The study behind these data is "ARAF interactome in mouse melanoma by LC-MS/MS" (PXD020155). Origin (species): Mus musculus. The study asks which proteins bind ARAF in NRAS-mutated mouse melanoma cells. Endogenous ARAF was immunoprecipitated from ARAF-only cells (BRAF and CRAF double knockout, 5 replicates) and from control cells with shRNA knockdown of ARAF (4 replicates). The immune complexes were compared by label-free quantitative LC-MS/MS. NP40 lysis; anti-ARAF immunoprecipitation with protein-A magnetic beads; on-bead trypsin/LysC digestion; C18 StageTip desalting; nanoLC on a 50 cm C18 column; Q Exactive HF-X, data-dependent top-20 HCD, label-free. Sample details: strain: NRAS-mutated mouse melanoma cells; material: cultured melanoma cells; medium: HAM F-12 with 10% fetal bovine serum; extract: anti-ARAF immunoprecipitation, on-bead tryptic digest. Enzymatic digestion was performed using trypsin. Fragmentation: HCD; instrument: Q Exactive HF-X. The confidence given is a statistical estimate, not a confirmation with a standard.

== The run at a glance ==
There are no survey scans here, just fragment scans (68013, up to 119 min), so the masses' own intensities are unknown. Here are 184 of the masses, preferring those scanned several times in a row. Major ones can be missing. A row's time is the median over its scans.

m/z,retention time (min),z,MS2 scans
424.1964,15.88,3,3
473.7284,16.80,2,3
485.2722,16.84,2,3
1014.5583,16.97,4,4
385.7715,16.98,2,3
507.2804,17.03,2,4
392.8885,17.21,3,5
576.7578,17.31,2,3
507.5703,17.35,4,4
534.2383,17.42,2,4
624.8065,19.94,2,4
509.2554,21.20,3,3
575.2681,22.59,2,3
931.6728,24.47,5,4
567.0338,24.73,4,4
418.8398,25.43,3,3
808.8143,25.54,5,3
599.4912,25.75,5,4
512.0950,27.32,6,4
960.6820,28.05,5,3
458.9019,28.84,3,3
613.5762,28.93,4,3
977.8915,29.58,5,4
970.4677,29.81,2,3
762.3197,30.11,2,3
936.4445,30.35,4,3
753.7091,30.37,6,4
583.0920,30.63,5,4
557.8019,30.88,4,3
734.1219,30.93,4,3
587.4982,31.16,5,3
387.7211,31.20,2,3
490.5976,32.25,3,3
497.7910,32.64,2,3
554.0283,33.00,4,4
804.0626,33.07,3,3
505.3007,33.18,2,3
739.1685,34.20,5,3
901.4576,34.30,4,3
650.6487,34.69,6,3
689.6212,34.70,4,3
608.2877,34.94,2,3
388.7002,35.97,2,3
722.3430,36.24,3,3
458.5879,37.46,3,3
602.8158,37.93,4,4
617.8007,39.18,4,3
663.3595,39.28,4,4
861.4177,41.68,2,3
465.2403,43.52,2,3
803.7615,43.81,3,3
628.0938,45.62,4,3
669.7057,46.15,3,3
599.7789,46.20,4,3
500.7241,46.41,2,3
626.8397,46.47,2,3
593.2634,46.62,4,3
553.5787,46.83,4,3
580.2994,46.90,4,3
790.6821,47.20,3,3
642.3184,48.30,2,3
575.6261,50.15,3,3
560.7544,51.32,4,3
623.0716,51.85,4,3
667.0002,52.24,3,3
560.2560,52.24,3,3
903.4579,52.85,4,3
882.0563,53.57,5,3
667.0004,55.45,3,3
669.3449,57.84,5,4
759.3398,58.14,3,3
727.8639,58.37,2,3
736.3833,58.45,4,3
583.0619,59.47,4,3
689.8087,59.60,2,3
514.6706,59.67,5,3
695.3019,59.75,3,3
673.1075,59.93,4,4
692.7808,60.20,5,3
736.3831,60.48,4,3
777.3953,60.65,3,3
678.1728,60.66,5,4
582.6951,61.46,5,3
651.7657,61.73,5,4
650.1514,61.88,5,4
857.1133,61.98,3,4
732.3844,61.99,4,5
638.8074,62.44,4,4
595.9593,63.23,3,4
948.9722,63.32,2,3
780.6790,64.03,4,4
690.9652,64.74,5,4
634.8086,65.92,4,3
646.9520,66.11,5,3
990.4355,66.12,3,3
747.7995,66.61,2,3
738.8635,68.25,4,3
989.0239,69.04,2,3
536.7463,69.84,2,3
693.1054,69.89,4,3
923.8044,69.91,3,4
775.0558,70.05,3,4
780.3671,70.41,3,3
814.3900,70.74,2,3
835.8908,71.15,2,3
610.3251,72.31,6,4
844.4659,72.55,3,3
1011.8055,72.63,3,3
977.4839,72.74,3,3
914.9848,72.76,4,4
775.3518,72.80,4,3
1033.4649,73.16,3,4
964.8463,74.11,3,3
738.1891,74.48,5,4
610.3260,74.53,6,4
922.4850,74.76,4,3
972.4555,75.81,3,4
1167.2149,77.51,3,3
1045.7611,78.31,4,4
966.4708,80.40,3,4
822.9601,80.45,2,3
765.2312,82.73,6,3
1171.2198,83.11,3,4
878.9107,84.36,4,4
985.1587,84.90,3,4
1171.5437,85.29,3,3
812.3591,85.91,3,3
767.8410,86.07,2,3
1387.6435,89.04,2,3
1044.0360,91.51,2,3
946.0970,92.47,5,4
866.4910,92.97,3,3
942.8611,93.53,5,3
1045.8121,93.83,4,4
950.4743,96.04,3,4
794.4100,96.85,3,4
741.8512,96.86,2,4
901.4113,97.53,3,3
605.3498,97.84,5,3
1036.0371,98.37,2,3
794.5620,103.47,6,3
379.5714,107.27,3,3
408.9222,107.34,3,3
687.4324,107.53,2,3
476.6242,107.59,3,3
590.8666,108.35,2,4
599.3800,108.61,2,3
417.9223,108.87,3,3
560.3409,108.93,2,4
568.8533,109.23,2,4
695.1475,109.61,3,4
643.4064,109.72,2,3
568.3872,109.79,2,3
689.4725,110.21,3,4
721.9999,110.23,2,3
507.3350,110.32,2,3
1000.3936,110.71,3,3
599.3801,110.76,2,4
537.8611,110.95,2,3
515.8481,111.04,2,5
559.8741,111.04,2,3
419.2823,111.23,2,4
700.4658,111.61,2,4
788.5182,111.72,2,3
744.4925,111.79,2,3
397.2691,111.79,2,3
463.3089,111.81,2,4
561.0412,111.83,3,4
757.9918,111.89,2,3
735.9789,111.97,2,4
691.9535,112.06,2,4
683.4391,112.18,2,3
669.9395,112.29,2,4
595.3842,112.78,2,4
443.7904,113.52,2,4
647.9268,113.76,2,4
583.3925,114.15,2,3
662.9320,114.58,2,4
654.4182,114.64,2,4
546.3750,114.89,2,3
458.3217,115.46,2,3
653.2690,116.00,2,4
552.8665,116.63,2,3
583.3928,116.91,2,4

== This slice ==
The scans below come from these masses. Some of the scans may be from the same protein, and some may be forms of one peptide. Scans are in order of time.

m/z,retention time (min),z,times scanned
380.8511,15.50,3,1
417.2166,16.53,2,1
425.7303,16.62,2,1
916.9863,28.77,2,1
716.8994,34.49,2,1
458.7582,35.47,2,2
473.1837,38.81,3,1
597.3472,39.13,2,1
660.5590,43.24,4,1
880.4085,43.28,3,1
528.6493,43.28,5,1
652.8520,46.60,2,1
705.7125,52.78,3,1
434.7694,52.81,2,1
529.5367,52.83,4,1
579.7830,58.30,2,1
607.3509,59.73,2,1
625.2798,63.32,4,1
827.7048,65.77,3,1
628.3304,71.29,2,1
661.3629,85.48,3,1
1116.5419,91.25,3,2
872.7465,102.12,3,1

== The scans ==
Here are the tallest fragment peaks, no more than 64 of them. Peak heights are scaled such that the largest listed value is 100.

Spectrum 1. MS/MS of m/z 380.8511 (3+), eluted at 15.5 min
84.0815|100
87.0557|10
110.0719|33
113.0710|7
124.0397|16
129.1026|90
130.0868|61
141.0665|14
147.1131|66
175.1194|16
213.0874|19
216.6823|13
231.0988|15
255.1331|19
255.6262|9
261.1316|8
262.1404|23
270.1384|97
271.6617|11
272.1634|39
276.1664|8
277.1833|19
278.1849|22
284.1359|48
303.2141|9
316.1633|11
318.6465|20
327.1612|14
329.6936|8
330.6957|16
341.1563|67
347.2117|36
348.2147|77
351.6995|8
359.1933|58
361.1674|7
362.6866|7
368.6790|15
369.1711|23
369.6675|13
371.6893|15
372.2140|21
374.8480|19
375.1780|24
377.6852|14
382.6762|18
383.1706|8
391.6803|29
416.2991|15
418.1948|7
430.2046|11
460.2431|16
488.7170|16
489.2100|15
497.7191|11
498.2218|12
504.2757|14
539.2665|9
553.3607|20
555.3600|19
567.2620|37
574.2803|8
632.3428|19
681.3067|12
Leading candidate: SGREHNTPDK, 99%
Protein: HECT domain E3 ubiquitin protein ligase 4 (Hectd4, E9Q2E4)
Peak annotations:
immonium K-NH3	84.0815
y1-H2O	129.1026
b6^2	341.1563
y1	147.1131
y1-NH3	130.0868
y3	359.1933
b5^2	284.1359
b5	567.2620
immonium H	110.0719
b7^2	391.6803
p-NH3^3	375.1780
y2	262.1404
p-H2O^3	374.8480
b7-H2O^2	382.6762
y4	460.2431
b9-H2O^2	488.7170
b9-NH3^2	489.2100
b6	681.3067
b9^2 isotope	498.2218
b4	430.2046
b9^2	497.7191
immonium N	87.0557
a5	539.2665
b7-NH3^2	383.1706
y5	574.2803

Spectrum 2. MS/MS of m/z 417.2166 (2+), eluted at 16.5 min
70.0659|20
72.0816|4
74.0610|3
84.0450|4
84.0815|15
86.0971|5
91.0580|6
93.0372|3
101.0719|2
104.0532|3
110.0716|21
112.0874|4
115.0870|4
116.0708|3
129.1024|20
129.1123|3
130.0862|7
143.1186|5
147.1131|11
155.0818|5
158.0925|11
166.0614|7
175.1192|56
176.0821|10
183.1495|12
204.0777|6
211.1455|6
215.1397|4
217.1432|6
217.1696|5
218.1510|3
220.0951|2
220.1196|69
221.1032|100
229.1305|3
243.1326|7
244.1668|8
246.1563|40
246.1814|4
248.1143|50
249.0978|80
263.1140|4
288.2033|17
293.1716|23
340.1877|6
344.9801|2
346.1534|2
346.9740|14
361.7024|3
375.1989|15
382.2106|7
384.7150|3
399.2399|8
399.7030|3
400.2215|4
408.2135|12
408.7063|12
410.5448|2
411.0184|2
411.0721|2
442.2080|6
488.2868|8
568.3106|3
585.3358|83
Leading candidate: (pyro)-QHPIEAR, 99%
Protein: HECT domain E3 ubiquitin protein ligase 4 (Hectd4, E9Q2E4)
Peak annotations:
a2	221.1032
y5	585.3358
b2	249.0978
y1	175.1192
y2	246.1563
y5^2	293.1716
immonium H	110.0716
immonium P	70.0659
y3	375.1989
p-NH3^2	408.7063
p-H2O^2	408.2135
PI-CO internal	183.1495
y1-NH3	158.0925
y4	488.2868
IE internal	243.1326
PI internal	211.1455
PIE internal	340.1877
b4-NH3	442.2080
immonium L/I	86.0971
IE-CO internal	215.1397
a1	84.0450
immonium R-NH3	112.0874
y5-NH3	568.3106
y2-NH3	229.1305
y6^2	361.7024
immonium R	129.1123
b3	346.1534
immonium Q	101.0719

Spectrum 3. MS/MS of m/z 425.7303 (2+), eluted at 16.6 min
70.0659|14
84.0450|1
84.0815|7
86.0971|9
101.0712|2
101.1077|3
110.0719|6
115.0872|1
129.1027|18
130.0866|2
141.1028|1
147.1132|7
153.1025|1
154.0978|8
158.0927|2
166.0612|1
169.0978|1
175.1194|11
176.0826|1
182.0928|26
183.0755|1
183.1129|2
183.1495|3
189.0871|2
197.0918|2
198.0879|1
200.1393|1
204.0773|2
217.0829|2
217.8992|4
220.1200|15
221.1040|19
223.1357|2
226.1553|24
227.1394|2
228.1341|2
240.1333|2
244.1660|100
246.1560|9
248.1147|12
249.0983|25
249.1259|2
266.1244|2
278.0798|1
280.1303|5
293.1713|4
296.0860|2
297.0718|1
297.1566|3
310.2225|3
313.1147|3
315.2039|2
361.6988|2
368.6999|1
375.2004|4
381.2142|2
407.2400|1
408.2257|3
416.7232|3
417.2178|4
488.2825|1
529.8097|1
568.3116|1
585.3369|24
Compared with scan 2, this peptide measures about 17.03 Da heavier. Recurring here: that scan's y1, y2, y3, y4, y5, y5^2 and y6^2. Moved by the same mass: that scan's b2 to 266.1244.
Leading candidate: QHPIEAR, 99%
Protein: HECT domain E3 ubiquitin protein ligase 4 (Hectd4, E9Q2E4)
Peak annotations:
b2-NH3	249.0983
y5	585.3369
immonium P	70.0659
b2-H2O	248.1147
y1	175.1194
y2	246.1560
immonium L/I	86.0971
immonium H	110.0719
y5^2	293.1713
p-NH3^2	417.2178
y3	375.2004
p-H2O^2	416.7232
b2	266.1244
y1-NH3	158.0927
y6^2	361.6988
a1	101.0712
y4	488.2825
immonium E-H2O	84.0450
y5-NH3	568.3116

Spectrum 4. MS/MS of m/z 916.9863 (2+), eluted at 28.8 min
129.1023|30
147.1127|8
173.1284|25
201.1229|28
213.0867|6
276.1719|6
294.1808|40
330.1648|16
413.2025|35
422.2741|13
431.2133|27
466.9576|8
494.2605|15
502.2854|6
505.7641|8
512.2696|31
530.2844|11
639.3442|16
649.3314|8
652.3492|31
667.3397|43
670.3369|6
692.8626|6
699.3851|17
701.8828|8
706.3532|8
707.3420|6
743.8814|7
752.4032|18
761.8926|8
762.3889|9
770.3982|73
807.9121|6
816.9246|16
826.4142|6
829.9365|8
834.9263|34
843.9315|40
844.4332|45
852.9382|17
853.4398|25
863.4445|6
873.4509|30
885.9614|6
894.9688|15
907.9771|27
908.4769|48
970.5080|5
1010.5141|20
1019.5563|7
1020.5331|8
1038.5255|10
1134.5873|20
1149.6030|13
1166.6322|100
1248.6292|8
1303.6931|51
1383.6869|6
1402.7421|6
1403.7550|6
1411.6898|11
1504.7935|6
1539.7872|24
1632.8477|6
Leading candidate: TVETVHPVRDNYKFK, 99%
Protein: HECT domain E3 ubiquitin protein ligase 4 (Hectd4, E9Q2E4)
Peak annotations:
y9	1166.6322
b13^2	770.3982
y10	1303.6931
p-NH3^2	908.4769
b14^2 isotope	844.4332
b6	667.3397
b14^2	843.9315
y2	294.1808
b4-H2O	413.2025
b14-H2O^2	834.9263
b5-H2O	512.2696
y10^2	652.3492
y1-H2O	129.1023
b2	201.1229
p-H2O^2	907.9771
b4	431.2133
a2	173.1284
b13	1539.7872
b10	1134.5873
y12^2	752.4032
y5	699.3851
a6	639.3442
y13^2	816.9246
b3	330.1648
y3	422.2741
y9-NH3	1149.6030
b12	1411.6898
b5	530.2844
b13-NH3^2 isotope	762.3889
b13-NH3^2	761.8926
b11	1248.6292
y1	147.1127
b12^2	706.3532
b6-H2O	649.3314
y11^2	701.8828
b9	1019.5563
y11 isotope	1403.7550
y11	1402.7421
y2-H2O	276.1719
a5	502.2854
y13	1632.8477
y13-H2O^2	807.9121
y7	970.5080

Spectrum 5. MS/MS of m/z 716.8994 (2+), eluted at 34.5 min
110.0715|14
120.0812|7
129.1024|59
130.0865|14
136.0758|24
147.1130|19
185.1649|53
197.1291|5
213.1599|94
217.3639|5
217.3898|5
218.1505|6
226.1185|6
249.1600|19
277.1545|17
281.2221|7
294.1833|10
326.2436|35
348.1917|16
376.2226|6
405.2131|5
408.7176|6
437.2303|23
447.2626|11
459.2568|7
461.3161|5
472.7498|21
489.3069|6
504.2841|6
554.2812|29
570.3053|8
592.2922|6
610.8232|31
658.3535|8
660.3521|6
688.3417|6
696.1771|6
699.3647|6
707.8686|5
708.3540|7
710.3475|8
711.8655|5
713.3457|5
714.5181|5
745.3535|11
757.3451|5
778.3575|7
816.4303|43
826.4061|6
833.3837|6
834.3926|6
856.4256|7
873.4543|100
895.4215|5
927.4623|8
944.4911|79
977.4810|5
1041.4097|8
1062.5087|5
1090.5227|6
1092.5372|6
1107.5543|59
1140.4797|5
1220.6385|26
Leading candidate: LVIYAGPNTNSRK, 99%
Protein: HECT domain E3 ubiquitin protein ligase 4 (Hectd4, E9Q2E4)
Peak annotations:
y8	873.4543
b2	213.1599
y9	944.4911
y10	1107.5543
y1-H2O	129.1024
a2	185.1649
y7	816.4303
b3	326.2436
y11^2	610.8232
y10^2	554.2812
y11	1220.6385
immonium Y	136.0758
y8^2	437.2303
y9^2	472.7498
IY-CO internal	249.1600
y1	147.1130
IY internal	277.1545
IYA internal	348.1917
y1-NH3	130.0865
VIYA internal	447.2626
y9-NH3	927.4623
y8-NH3	856.4256
y12^2	660.3521
VIY internal	376.2226
y7^2	408.7176
AGP internal	226.1185
y10-NH3	1090.5227
b4	489.3069
y4	504.2841
IYAG internal	405.2131
a4	461.3161

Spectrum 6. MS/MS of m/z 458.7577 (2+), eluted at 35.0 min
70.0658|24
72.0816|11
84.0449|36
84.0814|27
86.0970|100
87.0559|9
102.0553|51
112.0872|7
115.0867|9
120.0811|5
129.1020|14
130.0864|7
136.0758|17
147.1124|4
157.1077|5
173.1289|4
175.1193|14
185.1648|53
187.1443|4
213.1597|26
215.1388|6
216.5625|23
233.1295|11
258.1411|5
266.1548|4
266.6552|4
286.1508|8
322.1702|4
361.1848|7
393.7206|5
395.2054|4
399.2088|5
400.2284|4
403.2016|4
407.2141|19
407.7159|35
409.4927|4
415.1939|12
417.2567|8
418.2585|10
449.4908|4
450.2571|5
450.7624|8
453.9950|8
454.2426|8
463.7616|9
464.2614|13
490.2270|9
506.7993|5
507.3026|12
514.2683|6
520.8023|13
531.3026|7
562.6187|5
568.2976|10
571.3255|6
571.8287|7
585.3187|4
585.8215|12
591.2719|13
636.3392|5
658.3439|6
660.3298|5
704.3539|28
Leading candidate: LVLTEGER, 80%; another sequence or form, 20%
Protein: HECT domain E3 ubiquitin protein ligase 4 (Hectd4, E9Q2E4), if the peptide is right
Peak annotations:
immonium L/I	86.0970
a2	185.1648
immonium E	102.0553
immonium E-H2O	84.0449
y6	704.3539
b2	213.1597
y1	175.1193
y5	591.2719
immonium V	72.0816
y4	490.2270
y2-H2O	286.1508
immonium R-NH3	112.0872
y3	361.1848
y1-H2O	157.1077

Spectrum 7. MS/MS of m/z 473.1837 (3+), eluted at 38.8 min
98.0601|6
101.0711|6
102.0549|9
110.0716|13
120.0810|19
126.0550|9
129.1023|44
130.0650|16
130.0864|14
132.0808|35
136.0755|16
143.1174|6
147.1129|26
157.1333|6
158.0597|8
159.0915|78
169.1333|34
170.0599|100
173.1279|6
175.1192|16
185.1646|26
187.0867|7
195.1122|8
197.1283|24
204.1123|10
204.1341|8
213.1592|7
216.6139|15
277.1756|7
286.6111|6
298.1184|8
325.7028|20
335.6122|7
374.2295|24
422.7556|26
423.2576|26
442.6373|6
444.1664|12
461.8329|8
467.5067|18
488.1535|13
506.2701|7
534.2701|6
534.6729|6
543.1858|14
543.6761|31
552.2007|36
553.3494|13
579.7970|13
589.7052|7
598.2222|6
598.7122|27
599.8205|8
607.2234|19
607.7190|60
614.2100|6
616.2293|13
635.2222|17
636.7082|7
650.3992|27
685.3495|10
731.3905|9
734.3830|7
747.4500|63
Leading candidate: WQSEAEDAMQGK with a calcium ion in place of two protons (+37.947 Da) (unlocalised), 90%
Protein: HECT domain E3 ubiquitin protein ligase 4 (Hectd4, E9Q2E4)
Peak annotations:
immonium W	159.0915
y11-NH3^2	607.7190
y1-H2O	129.1023
y10^2	552.2007
y1	147.1129
y11-H2O^2	607.2234
p-NH3^3	467.5067
y1-NH3	130.0864
y11^2	616.2293
y8^2	444.1664
immonium E	102.0549
y2	204.1341
b2-NH3	298.1184
y6-NH3^2	335.6122
immonium Q	101.0711
y5	534.2701

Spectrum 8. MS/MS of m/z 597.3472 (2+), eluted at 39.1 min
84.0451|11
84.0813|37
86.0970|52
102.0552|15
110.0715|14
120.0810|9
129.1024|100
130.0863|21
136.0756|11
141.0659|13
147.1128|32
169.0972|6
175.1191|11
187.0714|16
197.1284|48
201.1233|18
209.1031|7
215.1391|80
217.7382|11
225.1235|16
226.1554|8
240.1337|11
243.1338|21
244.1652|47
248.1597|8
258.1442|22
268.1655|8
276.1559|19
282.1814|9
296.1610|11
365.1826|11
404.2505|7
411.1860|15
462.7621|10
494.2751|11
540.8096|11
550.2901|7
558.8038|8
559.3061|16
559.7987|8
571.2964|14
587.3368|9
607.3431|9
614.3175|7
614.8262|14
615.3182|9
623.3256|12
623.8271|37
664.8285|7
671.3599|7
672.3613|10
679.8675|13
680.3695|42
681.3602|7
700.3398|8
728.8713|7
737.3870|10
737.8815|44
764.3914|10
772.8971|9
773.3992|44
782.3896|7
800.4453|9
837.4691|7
Leading candidate: LGVSHIITEPK, 99%
Protein: HECT domain E3 ubiquitin protein ligase 4 (Hectd4, E9Q2E4)
Peak annotations:
y1-H2O	129.1024
immonium L/I	86.0970
y2	244.1652
immonium K-NH3	84.0813
y1	147.1128
y1-NH3	130.0863
immonium E	102.0552
immonium H	110.0715
immonium E-H2O	84.0451
y10^2	540.8096
b5	494.2751
y8^2	462.7621
y5	587.3368
y2-H2O	226.1554
y7	837.4691

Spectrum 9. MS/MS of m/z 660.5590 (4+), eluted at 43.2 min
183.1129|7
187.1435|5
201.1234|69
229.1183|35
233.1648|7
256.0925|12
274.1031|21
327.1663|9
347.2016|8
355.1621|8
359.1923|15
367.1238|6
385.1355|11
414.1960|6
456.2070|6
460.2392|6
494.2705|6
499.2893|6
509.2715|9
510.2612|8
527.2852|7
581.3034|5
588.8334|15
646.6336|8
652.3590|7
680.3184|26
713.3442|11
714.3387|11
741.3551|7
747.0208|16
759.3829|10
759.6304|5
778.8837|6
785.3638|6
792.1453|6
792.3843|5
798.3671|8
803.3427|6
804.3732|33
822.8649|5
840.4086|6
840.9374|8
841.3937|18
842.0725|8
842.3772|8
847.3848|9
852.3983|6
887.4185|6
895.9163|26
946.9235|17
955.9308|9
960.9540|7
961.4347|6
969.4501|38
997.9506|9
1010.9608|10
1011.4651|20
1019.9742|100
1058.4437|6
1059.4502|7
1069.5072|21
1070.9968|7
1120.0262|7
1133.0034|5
Leading candidate: VEGDTVTFSFEMRSGREHNTPDK, 99%
Protein: HECT domain E3 ubiquitin protein ligase 4 (Hectd4, E9Q2E4)
Peak annotations:
y17^2	1019.9742
a2	201.1234
y16^2	969.4501
b2	229.1183
y21^3	804.3732
y15^2	895.9163
y17^3	680.3184
GDT internal	274.1031
y18^2	1069.5072
y17-NH3^2	1011.4651
y19^3	747.0208
y3	359.1923
GDT-H2O internal	256.0925
y18^3	713.3442
y12^2	714.3387
y17-H2O^2	1010.9608
b17-H2O^2	955.9308
y22^3	847.3848
y16^3	646.6336
y19^2	1120.0262
y14^2	852.3983
y20^3	785.3638
y4	460.2392

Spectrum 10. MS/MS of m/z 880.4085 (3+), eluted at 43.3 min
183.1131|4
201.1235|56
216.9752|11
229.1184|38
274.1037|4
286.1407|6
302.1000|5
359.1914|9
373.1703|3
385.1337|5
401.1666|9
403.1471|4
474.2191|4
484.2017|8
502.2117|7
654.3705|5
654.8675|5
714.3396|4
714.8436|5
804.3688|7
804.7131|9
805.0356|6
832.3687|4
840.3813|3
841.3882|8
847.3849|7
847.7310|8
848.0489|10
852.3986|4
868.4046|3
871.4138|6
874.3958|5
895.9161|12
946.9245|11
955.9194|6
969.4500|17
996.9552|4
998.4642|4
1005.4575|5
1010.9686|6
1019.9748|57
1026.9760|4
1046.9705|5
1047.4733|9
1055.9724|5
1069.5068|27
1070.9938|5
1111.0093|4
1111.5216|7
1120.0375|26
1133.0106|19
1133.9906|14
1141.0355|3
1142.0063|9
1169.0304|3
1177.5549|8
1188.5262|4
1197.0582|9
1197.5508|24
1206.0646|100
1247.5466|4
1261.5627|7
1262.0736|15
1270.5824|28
Same neutral mass as scan 9, in a different charge state and at about the same time. Recurring here: scan 9's y14^2, y15^2, y16^2, y17^2, y18^2, y19^2, y21^3 and y22^3.
Leading candidate: VEGDTVTFSFEMRSGREHNTPDK, 99%
Protein: HECT domain E3 ubiquitin protein ligase 4 (Hectd4, E9Q2E4)
Peak annotations:
y21^2	1206.0646
y17^2	1019.9748
a2	201.1235
b2	229.1184
y22^2	1270.5824
y18^2	1069.5068
y19^2	1120.0375
y21-NH3^2	1197.5508
y16^2	969.4500
y22-NH3^2	1262.0736
y15^2	895.9161
y21-H2O^2	1197.0582
b4	401.1666
y3	359.1914
y20^2	1177.5549
b5-H2O	484.2017
b5	502.2117
y22-H2O^2	1261.5627
y19-NH3^2	1111.5216
y22^3	847.3849
y21^3	804.3688
y17-H2O^2	1010.9686
b3	286.1407
y12^2 isotope	714.8436
EGD internal	302.1000
p-H2O^3	874.3958
y12^2	714.3396
y14^2	852.3986
y19-H2O^2	1111.0093
EGDT internal	403.1471
a5	474.2191
GDT internal	274.1037
b20^2	1141.0355
y20-NH3^2	1169.0304
y7	840.3813
a4	373.1703

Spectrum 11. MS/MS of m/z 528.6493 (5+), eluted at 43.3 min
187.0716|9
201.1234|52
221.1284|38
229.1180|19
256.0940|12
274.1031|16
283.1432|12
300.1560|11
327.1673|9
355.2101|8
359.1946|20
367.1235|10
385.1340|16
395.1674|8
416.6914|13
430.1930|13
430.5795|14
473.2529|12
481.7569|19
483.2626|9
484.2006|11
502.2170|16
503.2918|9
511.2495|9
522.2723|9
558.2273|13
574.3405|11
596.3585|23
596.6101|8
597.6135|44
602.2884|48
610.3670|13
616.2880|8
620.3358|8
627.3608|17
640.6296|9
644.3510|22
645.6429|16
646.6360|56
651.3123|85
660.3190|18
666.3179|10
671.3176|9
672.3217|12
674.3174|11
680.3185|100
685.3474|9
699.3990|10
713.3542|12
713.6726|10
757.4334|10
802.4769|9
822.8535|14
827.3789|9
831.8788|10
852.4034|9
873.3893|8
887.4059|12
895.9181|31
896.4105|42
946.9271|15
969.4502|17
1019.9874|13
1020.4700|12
The same neutral mass as scan 9, at another charge and at about the same time. Shared peaks include scan 9's y3, y14^2, y15^2, y16^2, y16^3, y17^2, y17^3 and y18^3.
Leading candidate: VEGDTVTFSFEMRSGREHNTPDK, 90%
Protein: HECT domain E3 ubiquitin protein ligase 4 (Hectd4, E9Q2E4)
Peak annotations:
y17^3	680.3185
y16^3	646.6360
a2	201.1234
y15^3	597.6135
y15^2	895.9181
y3	359.1946
b2	229.1180
y16^2	969.4502
b5	502.2170
GDT internal	274.1031
y17^2	1019.9874
y15-NH3^2	887.4059
GDT-H2O internal	256.0940
y18^3	713.3542
b5-H2O	484.2006
y14^2	852.4034

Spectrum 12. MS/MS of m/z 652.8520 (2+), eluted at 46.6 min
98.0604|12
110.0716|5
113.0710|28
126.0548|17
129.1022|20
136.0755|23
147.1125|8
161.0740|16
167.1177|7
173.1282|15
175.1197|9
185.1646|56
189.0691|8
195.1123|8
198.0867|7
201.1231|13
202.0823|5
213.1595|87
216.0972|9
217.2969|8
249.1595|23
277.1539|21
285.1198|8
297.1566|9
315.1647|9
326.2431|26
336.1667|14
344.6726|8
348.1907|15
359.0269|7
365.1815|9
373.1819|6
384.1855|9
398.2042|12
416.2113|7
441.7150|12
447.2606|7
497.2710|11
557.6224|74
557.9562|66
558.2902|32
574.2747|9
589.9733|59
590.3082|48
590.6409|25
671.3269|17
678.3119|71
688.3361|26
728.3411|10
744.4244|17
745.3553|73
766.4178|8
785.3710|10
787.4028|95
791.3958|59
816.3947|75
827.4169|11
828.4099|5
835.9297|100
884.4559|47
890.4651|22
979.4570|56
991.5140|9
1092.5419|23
Compared with scan 5, the neutral mass is about 128.09 Da lighter. Shared peaks include that scan's b2 and b3. Shifted by that mass, divided by the ion's charge: scan 5's y7 to 688.3361 (y6 here), y7^2 to 344.6726 (y6^2 here), y8 to 745.3553 (y7 here), y8^2 to 373.1819 (y7^2 here), y9 to 816.3947 (y8 here).
Leading candidate: LVIYAGPNTNSR, 99%
Protein: HECT domain E3 ubiquitin protein ligase 4 (Hectd4, E9Q2E4)
Peak annotations:
b2	213.1595
y8	816.3947
y7	745.3553
y9	979.4570
a2	185.1646
y6	688.3361
b3	326.2431
y10	1092.5419
immonium Y	136.0755
IYA internal	348.1907
y1	175.1197
y6^2	344.6726
VIYA internal	447.2606
y7^2	373.1819

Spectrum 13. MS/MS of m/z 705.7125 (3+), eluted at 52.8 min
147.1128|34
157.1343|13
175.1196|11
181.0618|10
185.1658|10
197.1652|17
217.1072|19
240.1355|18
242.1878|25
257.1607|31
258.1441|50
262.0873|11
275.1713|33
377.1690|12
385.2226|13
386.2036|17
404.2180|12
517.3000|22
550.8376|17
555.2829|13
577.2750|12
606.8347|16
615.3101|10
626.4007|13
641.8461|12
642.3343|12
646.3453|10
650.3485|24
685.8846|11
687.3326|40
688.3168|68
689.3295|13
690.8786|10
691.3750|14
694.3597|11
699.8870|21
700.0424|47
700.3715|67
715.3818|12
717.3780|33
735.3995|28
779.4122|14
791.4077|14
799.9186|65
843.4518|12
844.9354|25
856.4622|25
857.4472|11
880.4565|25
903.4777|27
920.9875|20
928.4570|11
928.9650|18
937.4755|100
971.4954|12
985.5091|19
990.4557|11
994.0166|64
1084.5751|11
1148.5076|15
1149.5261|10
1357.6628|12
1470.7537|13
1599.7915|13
Leading candidate: KLNAMERQLQSVAELEQK, 99%
Protein: HECT domain E3 ubiquitin protein ligase 4 (Hectd4, E9Q2E4)
Peak annotations:
y16^2	937.4755
p-NH3^3 isotope	700.3715
b14^2	799.9186
y17^2	994.0166
y2-NH3	258.1441
p-NH3^3	700.0424
y1	147.1128
y6	717.3780
y2	275.1713
y2-H2O	257.1607
b13^2	735.3995
y8	903.4777
y14^2	844.9354
y15^2	880.4565
b15^2	856.4622
b2	242.1878
b11^2	650.3485
y4	517.3000
b12^2	699.8870
b16^2	920.9875
y17-NH3^2	985.5091
y16-NH3^2	928.9650
y3-H2O	386.2036
b10^2	606.8347
y13^2	779.4122
b14-NH3^2	791.4077
b12-NH3^2	691.3750
y3	404.2180
b7	843.4518
b8	971.4954
y5	646.3453
b12-H2O^2	690.8786

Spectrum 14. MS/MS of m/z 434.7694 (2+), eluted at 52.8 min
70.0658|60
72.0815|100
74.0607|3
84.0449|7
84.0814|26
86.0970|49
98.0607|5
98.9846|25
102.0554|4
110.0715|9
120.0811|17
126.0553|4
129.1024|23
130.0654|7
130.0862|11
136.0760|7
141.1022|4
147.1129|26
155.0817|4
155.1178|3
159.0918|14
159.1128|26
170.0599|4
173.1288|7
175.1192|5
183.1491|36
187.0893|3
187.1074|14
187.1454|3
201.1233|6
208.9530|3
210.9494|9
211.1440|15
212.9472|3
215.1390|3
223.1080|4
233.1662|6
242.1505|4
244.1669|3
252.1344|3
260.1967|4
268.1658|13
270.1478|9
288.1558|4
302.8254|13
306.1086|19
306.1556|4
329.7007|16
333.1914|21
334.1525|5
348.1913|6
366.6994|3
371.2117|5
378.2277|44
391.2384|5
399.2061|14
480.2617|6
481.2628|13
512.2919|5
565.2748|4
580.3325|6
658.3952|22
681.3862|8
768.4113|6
Leading candidate: LPPGIMIK, 98%
Protein: HECT domain E3 ubiquitin protein ligase 4 (Hectd4, E9Q2E4)
Peak annotations:
immonium P	70.0658
immonium L/I	86.0970
y7^2	378.2277
a2	183.1491
immonium K-NH3	84.0814
y1	147.1129
y1-H2O	129.1024
y6	658.3952
y6^2	329.7007
b2	211.1440
PGIM internal	399.2061
PGI internal	268.1658
y1-NH3	130.0862
y3	391.2384
PGIMI internal	512.2919
y2	260.1967
PPG internal	252.1344

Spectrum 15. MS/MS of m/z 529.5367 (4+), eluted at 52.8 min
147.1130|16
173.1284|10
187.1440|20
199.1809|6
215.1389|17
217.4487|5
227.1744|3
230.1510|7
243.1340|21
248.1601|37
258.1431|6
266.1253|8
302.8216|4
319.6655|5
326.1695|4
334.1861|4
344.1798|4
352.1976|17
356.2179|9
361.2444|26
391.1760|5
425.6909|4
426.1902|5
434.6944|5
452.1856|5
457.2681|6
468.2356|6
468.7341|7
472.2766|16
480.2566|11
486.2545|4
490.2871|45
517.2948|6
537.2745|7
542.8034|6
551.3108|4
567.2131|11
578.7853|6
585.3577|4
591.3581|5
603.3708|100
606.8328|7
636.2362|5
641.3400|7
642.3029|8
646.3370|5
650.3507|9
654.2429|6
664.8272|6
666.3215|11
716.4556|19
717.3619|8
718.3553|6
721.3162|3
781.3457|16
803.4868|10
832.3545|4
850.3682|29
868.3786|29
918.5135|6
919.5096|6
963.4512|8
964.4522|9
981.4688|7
The same neutral mass as scan 13, at another charge and at about the same time. The peaks in common include scan 13's b10^2, b11^2, y1, y4 and y5.
Leading candidate: KLNAMERQLQSVAELEQK, 90%
Protein: HECT domain E3 ubiquitin protein ligase 4 (Hectd4, E9Q2E4)
Peak annotations:
y1	147.1130
b11^2	650.3507
b11-H2O^2	641.3400
b10^2	606.8328
y4	517.2948
b9^2	542.8034
y2-NH3	258.1431
y5	646.3370
b6^2	344.1798
b8^2	486.2545
Apparently also in the isolation window: TLHQGEDSLLELTK/3 at m/z 528.61, with b2 215.1389, y2 248.1601, b3 352.1976, y3 361.2444, b4 480.2566, y4 490.2871, y5 603.3708, b6 666.3215, y6 716.4556, b7 781.3457, y7 803.4868, b8 868.3786, y8 918.5135, b9 981.4688

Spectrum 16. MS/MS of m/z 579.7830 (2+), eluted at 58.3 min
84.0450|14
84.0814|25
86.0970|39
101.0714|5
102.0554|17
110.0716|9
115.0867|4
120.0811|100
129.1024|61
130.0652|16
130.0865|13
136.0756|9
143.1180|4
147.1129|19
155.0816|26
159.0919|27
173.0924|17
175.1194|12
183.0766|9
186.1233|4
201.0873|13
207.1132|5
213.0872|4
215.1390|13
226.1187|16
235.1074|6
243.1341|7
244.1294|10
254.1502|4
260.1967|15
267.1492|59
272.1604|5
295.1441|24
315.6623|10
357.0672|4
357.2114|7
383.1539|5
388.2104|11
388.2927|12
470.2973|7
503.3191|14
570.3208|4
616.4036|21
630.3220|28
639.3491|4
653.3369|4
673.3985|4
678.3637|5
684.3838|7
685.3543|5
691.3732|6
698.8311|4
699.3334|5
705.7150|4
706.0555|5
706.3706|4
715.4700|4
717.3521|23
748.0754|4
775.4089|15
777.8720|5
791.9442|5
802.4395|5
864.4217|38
Leading candidate: FFFSPQTER, 98%
Protein: HECT domain E3 ubiquitin protein ligase 4 (Hectd4, E9Q2E4)
Peak annotations:
immonium F	120.0811
a2	267.1492
y7	864.4217
y5	630.3220
b2	295.1441
y6	717.3521
immonium E	102.0554
immonium E-H2O	84.0450
y1	175.1194
y5^2	315.6623
immonium Q	101.0714

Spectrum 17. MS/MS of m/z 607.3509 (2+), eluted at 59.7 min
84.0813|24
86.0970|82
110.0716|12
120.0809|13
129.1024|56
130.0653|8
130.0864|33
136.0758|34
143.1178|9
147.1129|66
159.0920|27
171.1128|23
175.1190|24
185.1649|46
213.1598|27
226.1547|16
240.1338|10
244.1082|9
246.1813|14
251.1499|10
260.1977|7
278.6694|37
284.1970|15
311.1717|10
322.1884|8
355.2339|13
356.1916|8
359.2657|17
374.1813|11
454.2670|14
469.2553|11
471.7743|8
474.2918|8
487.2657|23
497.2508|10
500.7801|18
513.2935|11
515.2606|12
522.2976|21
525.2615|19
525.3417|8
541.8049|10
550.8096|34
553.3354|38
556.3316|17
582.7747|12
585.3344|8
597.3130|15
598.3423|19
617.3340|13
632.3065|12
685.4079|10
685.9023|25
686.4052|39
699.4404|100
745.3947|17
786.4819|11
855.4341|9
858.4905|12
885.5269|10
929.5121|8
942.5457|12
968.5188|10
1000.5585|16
Leading candidate: LGTGWPKDLVK, 99%
Protein: HECT domain E3 ubiquitin protein ligase 4 (Hectd4, E9Q2E4)
Peak annotations:
y6	699.4404
immonium L/I	86.0970
y1	147.1129
y1-H2O	129.1024
LV-CO internal	185.1649
PKDLV internal	553.3354
y10^2	550.8096
y1-NH3	130.0864
immonium W	159.0920
LV internal	213.1598
immonium K-NH3	84.0813
a5	487.2657
b2	171.1128
y9^2	522.2976
p-H2O^2	598.3423
y3	359.2657
PK internal	226.1547
y2	246.1813
PKDL internal	454.2670
y8	942.5457
b5	515.2606
GWPK internal	469.2553
y9-H2O^2	513.2935
b5-H2O	497.2508
b4-H2O	311.1717
b9	968.5188
y10-H2O^2	541.8049
y7	885.5269
a2	143.1178
b8	855.4341
GW internal	244.1082
y4	474.2918
y8^2	471.7743

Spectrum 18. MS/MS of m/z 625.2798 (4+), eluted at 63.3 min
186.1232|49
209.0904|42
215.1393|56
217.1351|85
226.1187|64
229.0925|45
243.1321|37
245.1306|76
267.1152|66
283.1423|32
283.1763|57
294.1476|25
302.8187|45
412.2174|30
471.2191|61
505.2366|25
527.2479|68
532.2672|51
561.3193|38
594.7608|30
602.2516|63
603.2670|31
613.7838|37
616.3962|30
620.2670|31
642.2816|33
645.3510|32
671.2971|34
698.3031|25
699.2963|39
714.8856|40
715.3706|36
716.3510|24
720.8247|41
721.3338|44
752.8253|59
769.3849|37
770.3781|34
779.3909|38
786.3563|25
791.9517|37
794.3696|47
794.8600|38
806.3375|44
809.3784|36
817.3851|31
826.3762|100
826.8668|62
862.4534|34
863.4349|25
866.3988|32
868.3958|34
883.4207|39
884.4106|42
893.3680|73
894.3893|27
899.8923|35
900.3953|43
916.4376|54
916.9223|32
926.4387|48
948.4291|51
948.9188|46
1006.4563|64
Leading candidate: LENNMPFFYDYHFNENKM(ox)K picked at isotope +1, 99%
Protein: HECT domain E3 ubiquitin protein ligase 4 (Hectd4, E9Q2E4)
Peak annotations:
y12^2	826.3762
b5	602.2516
b4	471.2191
y11^2	752.8253
a2	215.1393
y14^2	948.4291
y7	926.4387
y13^2 isotope	900.3953
y11-CH4SO^2	720.8247
b2	243.1321
y9^2	613.7838
y6-CH4SO	715.3706
y13^2	899.8923
y10^2	671.2971
y2	294.1476

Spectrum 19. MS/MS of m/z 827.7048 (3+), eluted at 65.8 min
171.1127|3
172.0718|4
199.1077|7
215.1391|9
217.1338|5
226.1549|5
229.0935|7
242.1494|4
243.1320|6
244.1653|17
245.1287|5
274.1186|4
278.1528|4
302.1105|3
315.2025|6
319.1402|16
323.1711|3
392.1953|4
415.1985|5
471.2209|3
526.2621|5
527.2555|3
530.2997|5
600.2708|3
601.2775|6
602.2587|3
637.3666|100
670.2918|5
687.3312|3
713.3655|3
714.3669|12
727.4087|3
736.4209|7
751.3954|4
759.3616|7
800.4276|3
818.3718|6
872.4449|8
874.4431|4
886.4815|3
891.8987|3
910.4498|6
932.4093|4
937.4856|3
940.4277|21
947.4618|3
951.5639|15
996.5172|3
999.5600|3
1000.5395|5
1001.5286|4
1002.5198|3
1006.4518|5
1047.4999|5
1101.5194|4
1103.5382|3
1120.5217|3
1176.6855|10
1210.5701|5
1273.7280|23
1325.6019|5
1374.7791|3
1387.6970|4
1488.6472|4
Leading candidate: LENNMPFFYDYHFNENKMK, 99%
Protein: HECT domain E3 ubiquitin protein ligase 4 (Hectd4, E9Q2E4)
Peak annotations:
y14^2	940.4277
a2	215.1391
y7	910.4498
y12^2	818.3718
b2	243.1320
y8	1047.4999
y9	1210.5701
y10	1325.6019
y11	1488.6472
y2	278.1528
y13^2	891.8987
b5	602.2587
b4	471.2209

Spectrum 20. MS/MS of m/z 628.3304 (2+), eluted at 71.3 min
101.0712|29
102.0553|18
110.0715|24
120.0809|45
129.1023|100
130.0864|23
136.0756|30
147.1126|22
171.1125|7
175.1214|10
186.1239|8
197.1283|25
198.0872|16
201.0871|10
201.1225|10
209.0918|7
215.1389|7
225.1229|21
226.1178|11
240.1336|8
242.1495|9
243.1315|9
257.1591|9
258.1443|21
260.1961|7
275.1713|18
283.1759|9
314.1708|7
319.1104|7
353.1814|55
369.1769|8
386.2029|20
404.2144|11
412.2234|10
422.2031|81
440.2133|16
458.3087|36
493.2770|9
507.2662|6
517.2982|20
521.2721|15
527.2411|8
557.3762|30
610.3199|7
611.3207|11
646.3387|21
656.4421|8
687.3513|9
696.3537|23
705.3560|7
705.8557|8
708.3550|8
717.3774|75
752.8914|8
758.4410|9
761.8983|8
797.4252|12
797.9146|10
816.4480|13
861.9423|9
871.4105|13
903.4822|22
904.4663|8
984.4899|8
Compared with scan 13, the neutral mass is about 859.47 Da lighter. Recurring here: that scan's y1, y2, y3, y4, y5, y6 and y8.
Leading candidate: (pyro)-QLQSVAELEQK, 99%
Protein: HECT domain E3 ubiquitin protein ligase 4 (Hectd4, E9Q2E4)
Peak annotations:
y1-H2O	129.1023
b4-H2O	422.2031
y6	717.3774
b3	353.1814
immonium Q	101.0712
a2	197.1283
y1-NH3	130.0864
y8	903.4822
y1	147.1126
y5	646.3387
b2	225.1229
y2-NH3	258.1443
y4	517.2982
y3-H2O	386.2029
immonium E	102.0553
y2	275.1713
b4	440.2133
b5-H2O	521.2721
y7	816.4480
y3	404.2144
AE internal	201.0871
EL internal	243.1315
LQ internal	242.1495
y2-H2O	257.1591
AEL internal	314.1708
VA internal	171.1125
EL-CO internal	215.1389
b6	610.3199
y9-H2O^2	507.2662

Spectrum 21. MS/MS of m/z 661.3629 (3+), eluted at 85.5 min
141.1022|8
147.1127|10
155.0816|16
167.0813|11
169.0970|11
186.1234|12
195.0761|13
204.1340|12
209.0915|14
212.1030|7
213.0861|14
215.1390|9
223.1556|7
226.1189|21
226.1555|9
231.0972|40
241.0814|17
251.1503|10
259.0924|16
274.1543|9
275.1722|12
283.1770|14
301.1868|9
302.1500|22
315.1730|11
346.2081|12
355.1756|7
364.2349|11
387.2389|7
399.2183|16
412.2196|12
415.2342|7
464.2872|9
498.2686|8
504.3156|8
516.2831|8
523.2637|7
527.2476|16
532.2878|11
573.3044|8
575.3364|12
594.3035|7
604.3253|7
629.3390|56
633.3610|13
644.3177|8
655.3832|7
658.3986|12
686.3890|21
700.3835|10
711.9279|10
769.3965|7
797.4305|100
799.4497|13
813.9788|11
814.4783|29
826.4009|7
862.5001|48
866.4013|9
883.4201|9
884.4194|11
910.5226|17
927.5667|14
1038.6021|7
Leading candidate: EEPGFLTGLKIPAPWAAGK, 99%
Protein: HECT domain E3 ubiquitin protein ligase 4 (Hectd4, E9Q2E4)
Peak annotations:
y8	797.4305
y6	629.3390
y17^2	862.5001
a2	231.0972
PGF internal	302.1500
b2-H2O	241.0814
y9	910.5226
b2	259.0924
PG internal	155.0816
y8^2	399.2183
y2	204.1340
y4	346.2081
y2-H2O	186.1234
y3	275.1722
y17^3	575.3364
y6^2	315.1730
y5	532.2878
y16^2	813.9788
PA internal	169.0970
y7	700.3835
y1	147.1127
y14^2	711.9279
LT internal	215.1390
PA-CO internal	141.1022
PGFLTG internal	573.3044
PGFLT internal	516.2831
PAPWAA internal	594.3035
PGFL internal	415.2342
APW internal	355.1756
PAPWA internal	523.2637
y10	1038.6021
y13^2	655.3832

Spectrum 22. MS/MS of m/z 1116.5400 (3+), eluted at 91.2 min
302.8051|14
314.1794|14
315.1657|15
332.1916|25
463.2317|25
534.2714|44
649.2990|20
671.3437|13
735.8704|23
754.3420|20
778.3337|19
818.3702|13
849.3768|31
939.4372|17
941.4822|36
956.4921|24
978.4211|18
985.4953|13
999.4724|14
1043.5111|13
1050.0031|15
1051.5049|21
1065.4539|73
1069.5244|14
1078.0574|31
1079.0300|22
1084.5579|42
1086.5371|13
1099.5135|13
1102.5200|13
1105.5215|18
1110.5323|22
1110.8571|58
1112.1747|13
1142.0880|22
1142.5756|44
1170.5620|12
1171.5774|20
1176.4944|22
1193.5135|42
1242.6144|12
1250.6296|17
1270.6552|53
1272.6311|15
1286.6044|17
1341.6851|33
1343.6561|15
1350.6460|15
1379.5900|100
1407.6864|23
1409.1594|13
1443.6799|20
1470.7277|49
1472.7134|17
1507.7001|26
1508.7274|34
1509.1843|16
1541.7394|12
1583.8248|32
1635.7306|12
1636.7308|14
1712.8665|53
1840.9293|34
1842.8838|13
Leading candidate: LNAMERQLQSVAELEQKWQSEAEDAMQGK, 99%
Protein: HECT domain E3 ubiquitin protein ligase 4 (Hectd4, E9Q2E4)
Peak annotations:
y12	1379.5900
y10	1065.4539
p-NH3^3	1110.8571
b15	1712.8665
b11	1270.6552
b13	1470.7277
y5	534.2714
y11	1193.5135
b9	1084.5579
b26^2	1508.7274
b16	1840.9293
b12	1341.6851
b14	1583.8248
b18^2	1078.0574
y8	849.3768
y13	1507.7001
y3	332.1916
y4	463.2317
b8	956.4921
b24^2	1407.6864
b13^2	735.8704
b19^2	1142.0880
y11-NH3	1176.4944
p-H2O^3	1110.5323
y6	649.2990
y13^2	754.3420
b10	1171.5774
y7	778.3337
y9	978.4211
y16^2	939.4372
y3-NH3	315.1657
b18-NH3^2	1069.5244
y14 isotope	1636.7308
y14^2	818.3702
b12^2	671.3437
y14	1635.7306

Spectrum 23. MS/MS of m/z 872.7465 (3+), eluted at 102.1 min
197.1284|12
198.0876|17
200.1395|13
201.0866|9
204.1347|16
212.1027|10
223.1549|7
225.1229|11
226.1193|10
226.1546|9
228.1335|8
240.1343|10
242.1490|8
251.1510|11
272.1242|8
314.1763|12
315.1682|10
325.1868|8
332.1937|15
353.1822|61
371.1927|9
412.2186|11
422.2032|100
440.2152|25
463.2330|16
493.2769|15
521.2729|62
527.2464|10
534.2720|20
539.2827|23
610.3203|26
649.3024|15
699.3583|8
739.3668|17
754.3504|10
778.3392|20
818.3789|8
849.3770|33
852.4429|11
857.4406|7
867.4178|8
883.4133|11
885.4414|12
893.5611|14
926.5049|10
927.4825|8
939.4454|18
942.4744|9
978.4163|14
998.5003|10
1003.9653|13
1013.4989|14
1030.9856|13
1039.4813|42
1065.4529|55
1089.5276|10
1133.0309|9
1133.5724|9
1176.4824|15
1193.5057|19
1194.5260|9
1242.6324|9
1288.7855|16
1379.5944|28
Compared with scan 20, the neutral mass is about 1360.57 Da heavier. The peaks in common include that scan's b2, b3, b4 and b6.
Leading candidate: (pyro)-QLQSVAELEQKWQSEAEDAMQGK, 99%
Protein: HECT domain E3 ubiquitin protein ligase 4 (Hectd4, E9Q2E4)
Peak annotations:
b4-H2O	422.2032
b5-H2O	521.2729
b3	353.1822
y10	1065.4529
y18^2	1039.4813
y8	849.3770
y12	1379.5944
b6	610.3203
b4	440.2152
b5	539.2827
y5	534.2720
y7	778.3392
y11	1193.5057
y16^2	939.4454
b7	739.3668
y2	204.1347
y4	463.2330
y3	332.1937
y6	649.3024
y11-NH3	1176.4824
y9	978.4163
y17^2	1003.9653
a2	197.1284
a4	412.2186
b8	852.4429
b2	225.1229
y13^2	754.3504
y3-NH3	315.1682
LEQ internal	371.1927
AE internal	201.0866
y14^2	818.3789
a3	325.1868
LQ internal	242.1490

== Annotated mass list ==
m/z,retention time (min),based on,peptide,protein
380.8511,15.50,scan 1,SGREHNTPDK,Hectd4
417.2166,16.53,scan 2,(pyro)-QHPIEAR,Hectd4
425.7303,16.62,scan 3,QHPIEAR,Hectd4
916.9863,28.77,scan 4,TVETVHPVRDNYKFK,Hectd4
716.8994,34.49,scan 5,LVIYAGPNTNSRK,Hectd4
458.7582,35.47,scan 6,LVLTEGER (uncertain),"Hectd4, if the peptide is right"
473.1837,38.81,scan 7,"WQSEAEDAMQGK, carrying a calcium ion in place of two protons (+37.947 Da) at an undetermined site",Hectd4
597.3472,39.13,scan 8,LGVSHIITEPK,Hectd4
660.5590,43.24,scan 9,VEGDTVTFSFEMRSGREHNTPDK,Hectd4
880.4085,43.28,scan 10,VEGDTVTFSFEMRSGREHNTPDK,Hectd4
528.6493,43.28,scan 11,VEGDTVTFSFEMRSGREHNTPDK,Hectd4
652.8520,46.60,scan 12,LVIYAGPNTNSR,Hectd4
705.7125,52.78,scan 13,KLNAMERQLQSVAELEQK,Hectd4
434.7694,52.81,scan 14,LPPGIMIK,Hectd4
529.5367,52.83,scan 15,KLNAMERQLQSVAELEQK,Hectd4
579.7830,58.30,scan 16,FFFSPQTER,Hectd4
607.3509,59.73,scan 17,LGTGWPKDLVK,Hectd4
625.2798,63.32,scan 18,LENNMPFFYDYHFNENKM(ox)K picked at isotope +1,Hectd4
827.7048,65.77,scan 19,LENNMPFFYDYHFNENKMK,Hectd4
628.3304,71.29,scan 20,(pyro)-QLQSVAELEQK,Hectd4
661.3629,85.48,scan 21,EEPGFLTGLKIPAPWAAGK,Hectd4
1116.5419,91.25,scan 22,LNAMERQLQSVAELEQKWQSEAEDAMQGK,Hectd4
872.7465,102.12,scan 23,(pyro)-QLQSVAELEQKWQSEAEDAMQGK,Hectd4

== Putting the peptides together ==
- Scans 1, 2, 3, 4, 5, 7, 8, 9, 10, 11, 12, 13, 14, 15, 16, 17, 18, 19, 20, 21, 22 and 23: 17 peptides of HECT domain E3 ubiquitin protein ligase 4 (Hectd4, E9Q2E4). These scans cover residues 640-650, 693-699, 733-741, 1050-1083, 1111-1123, 1140-1173, 1294-1301 and 1373-1421 of its 4418 residues. Scan 6 may belong here too.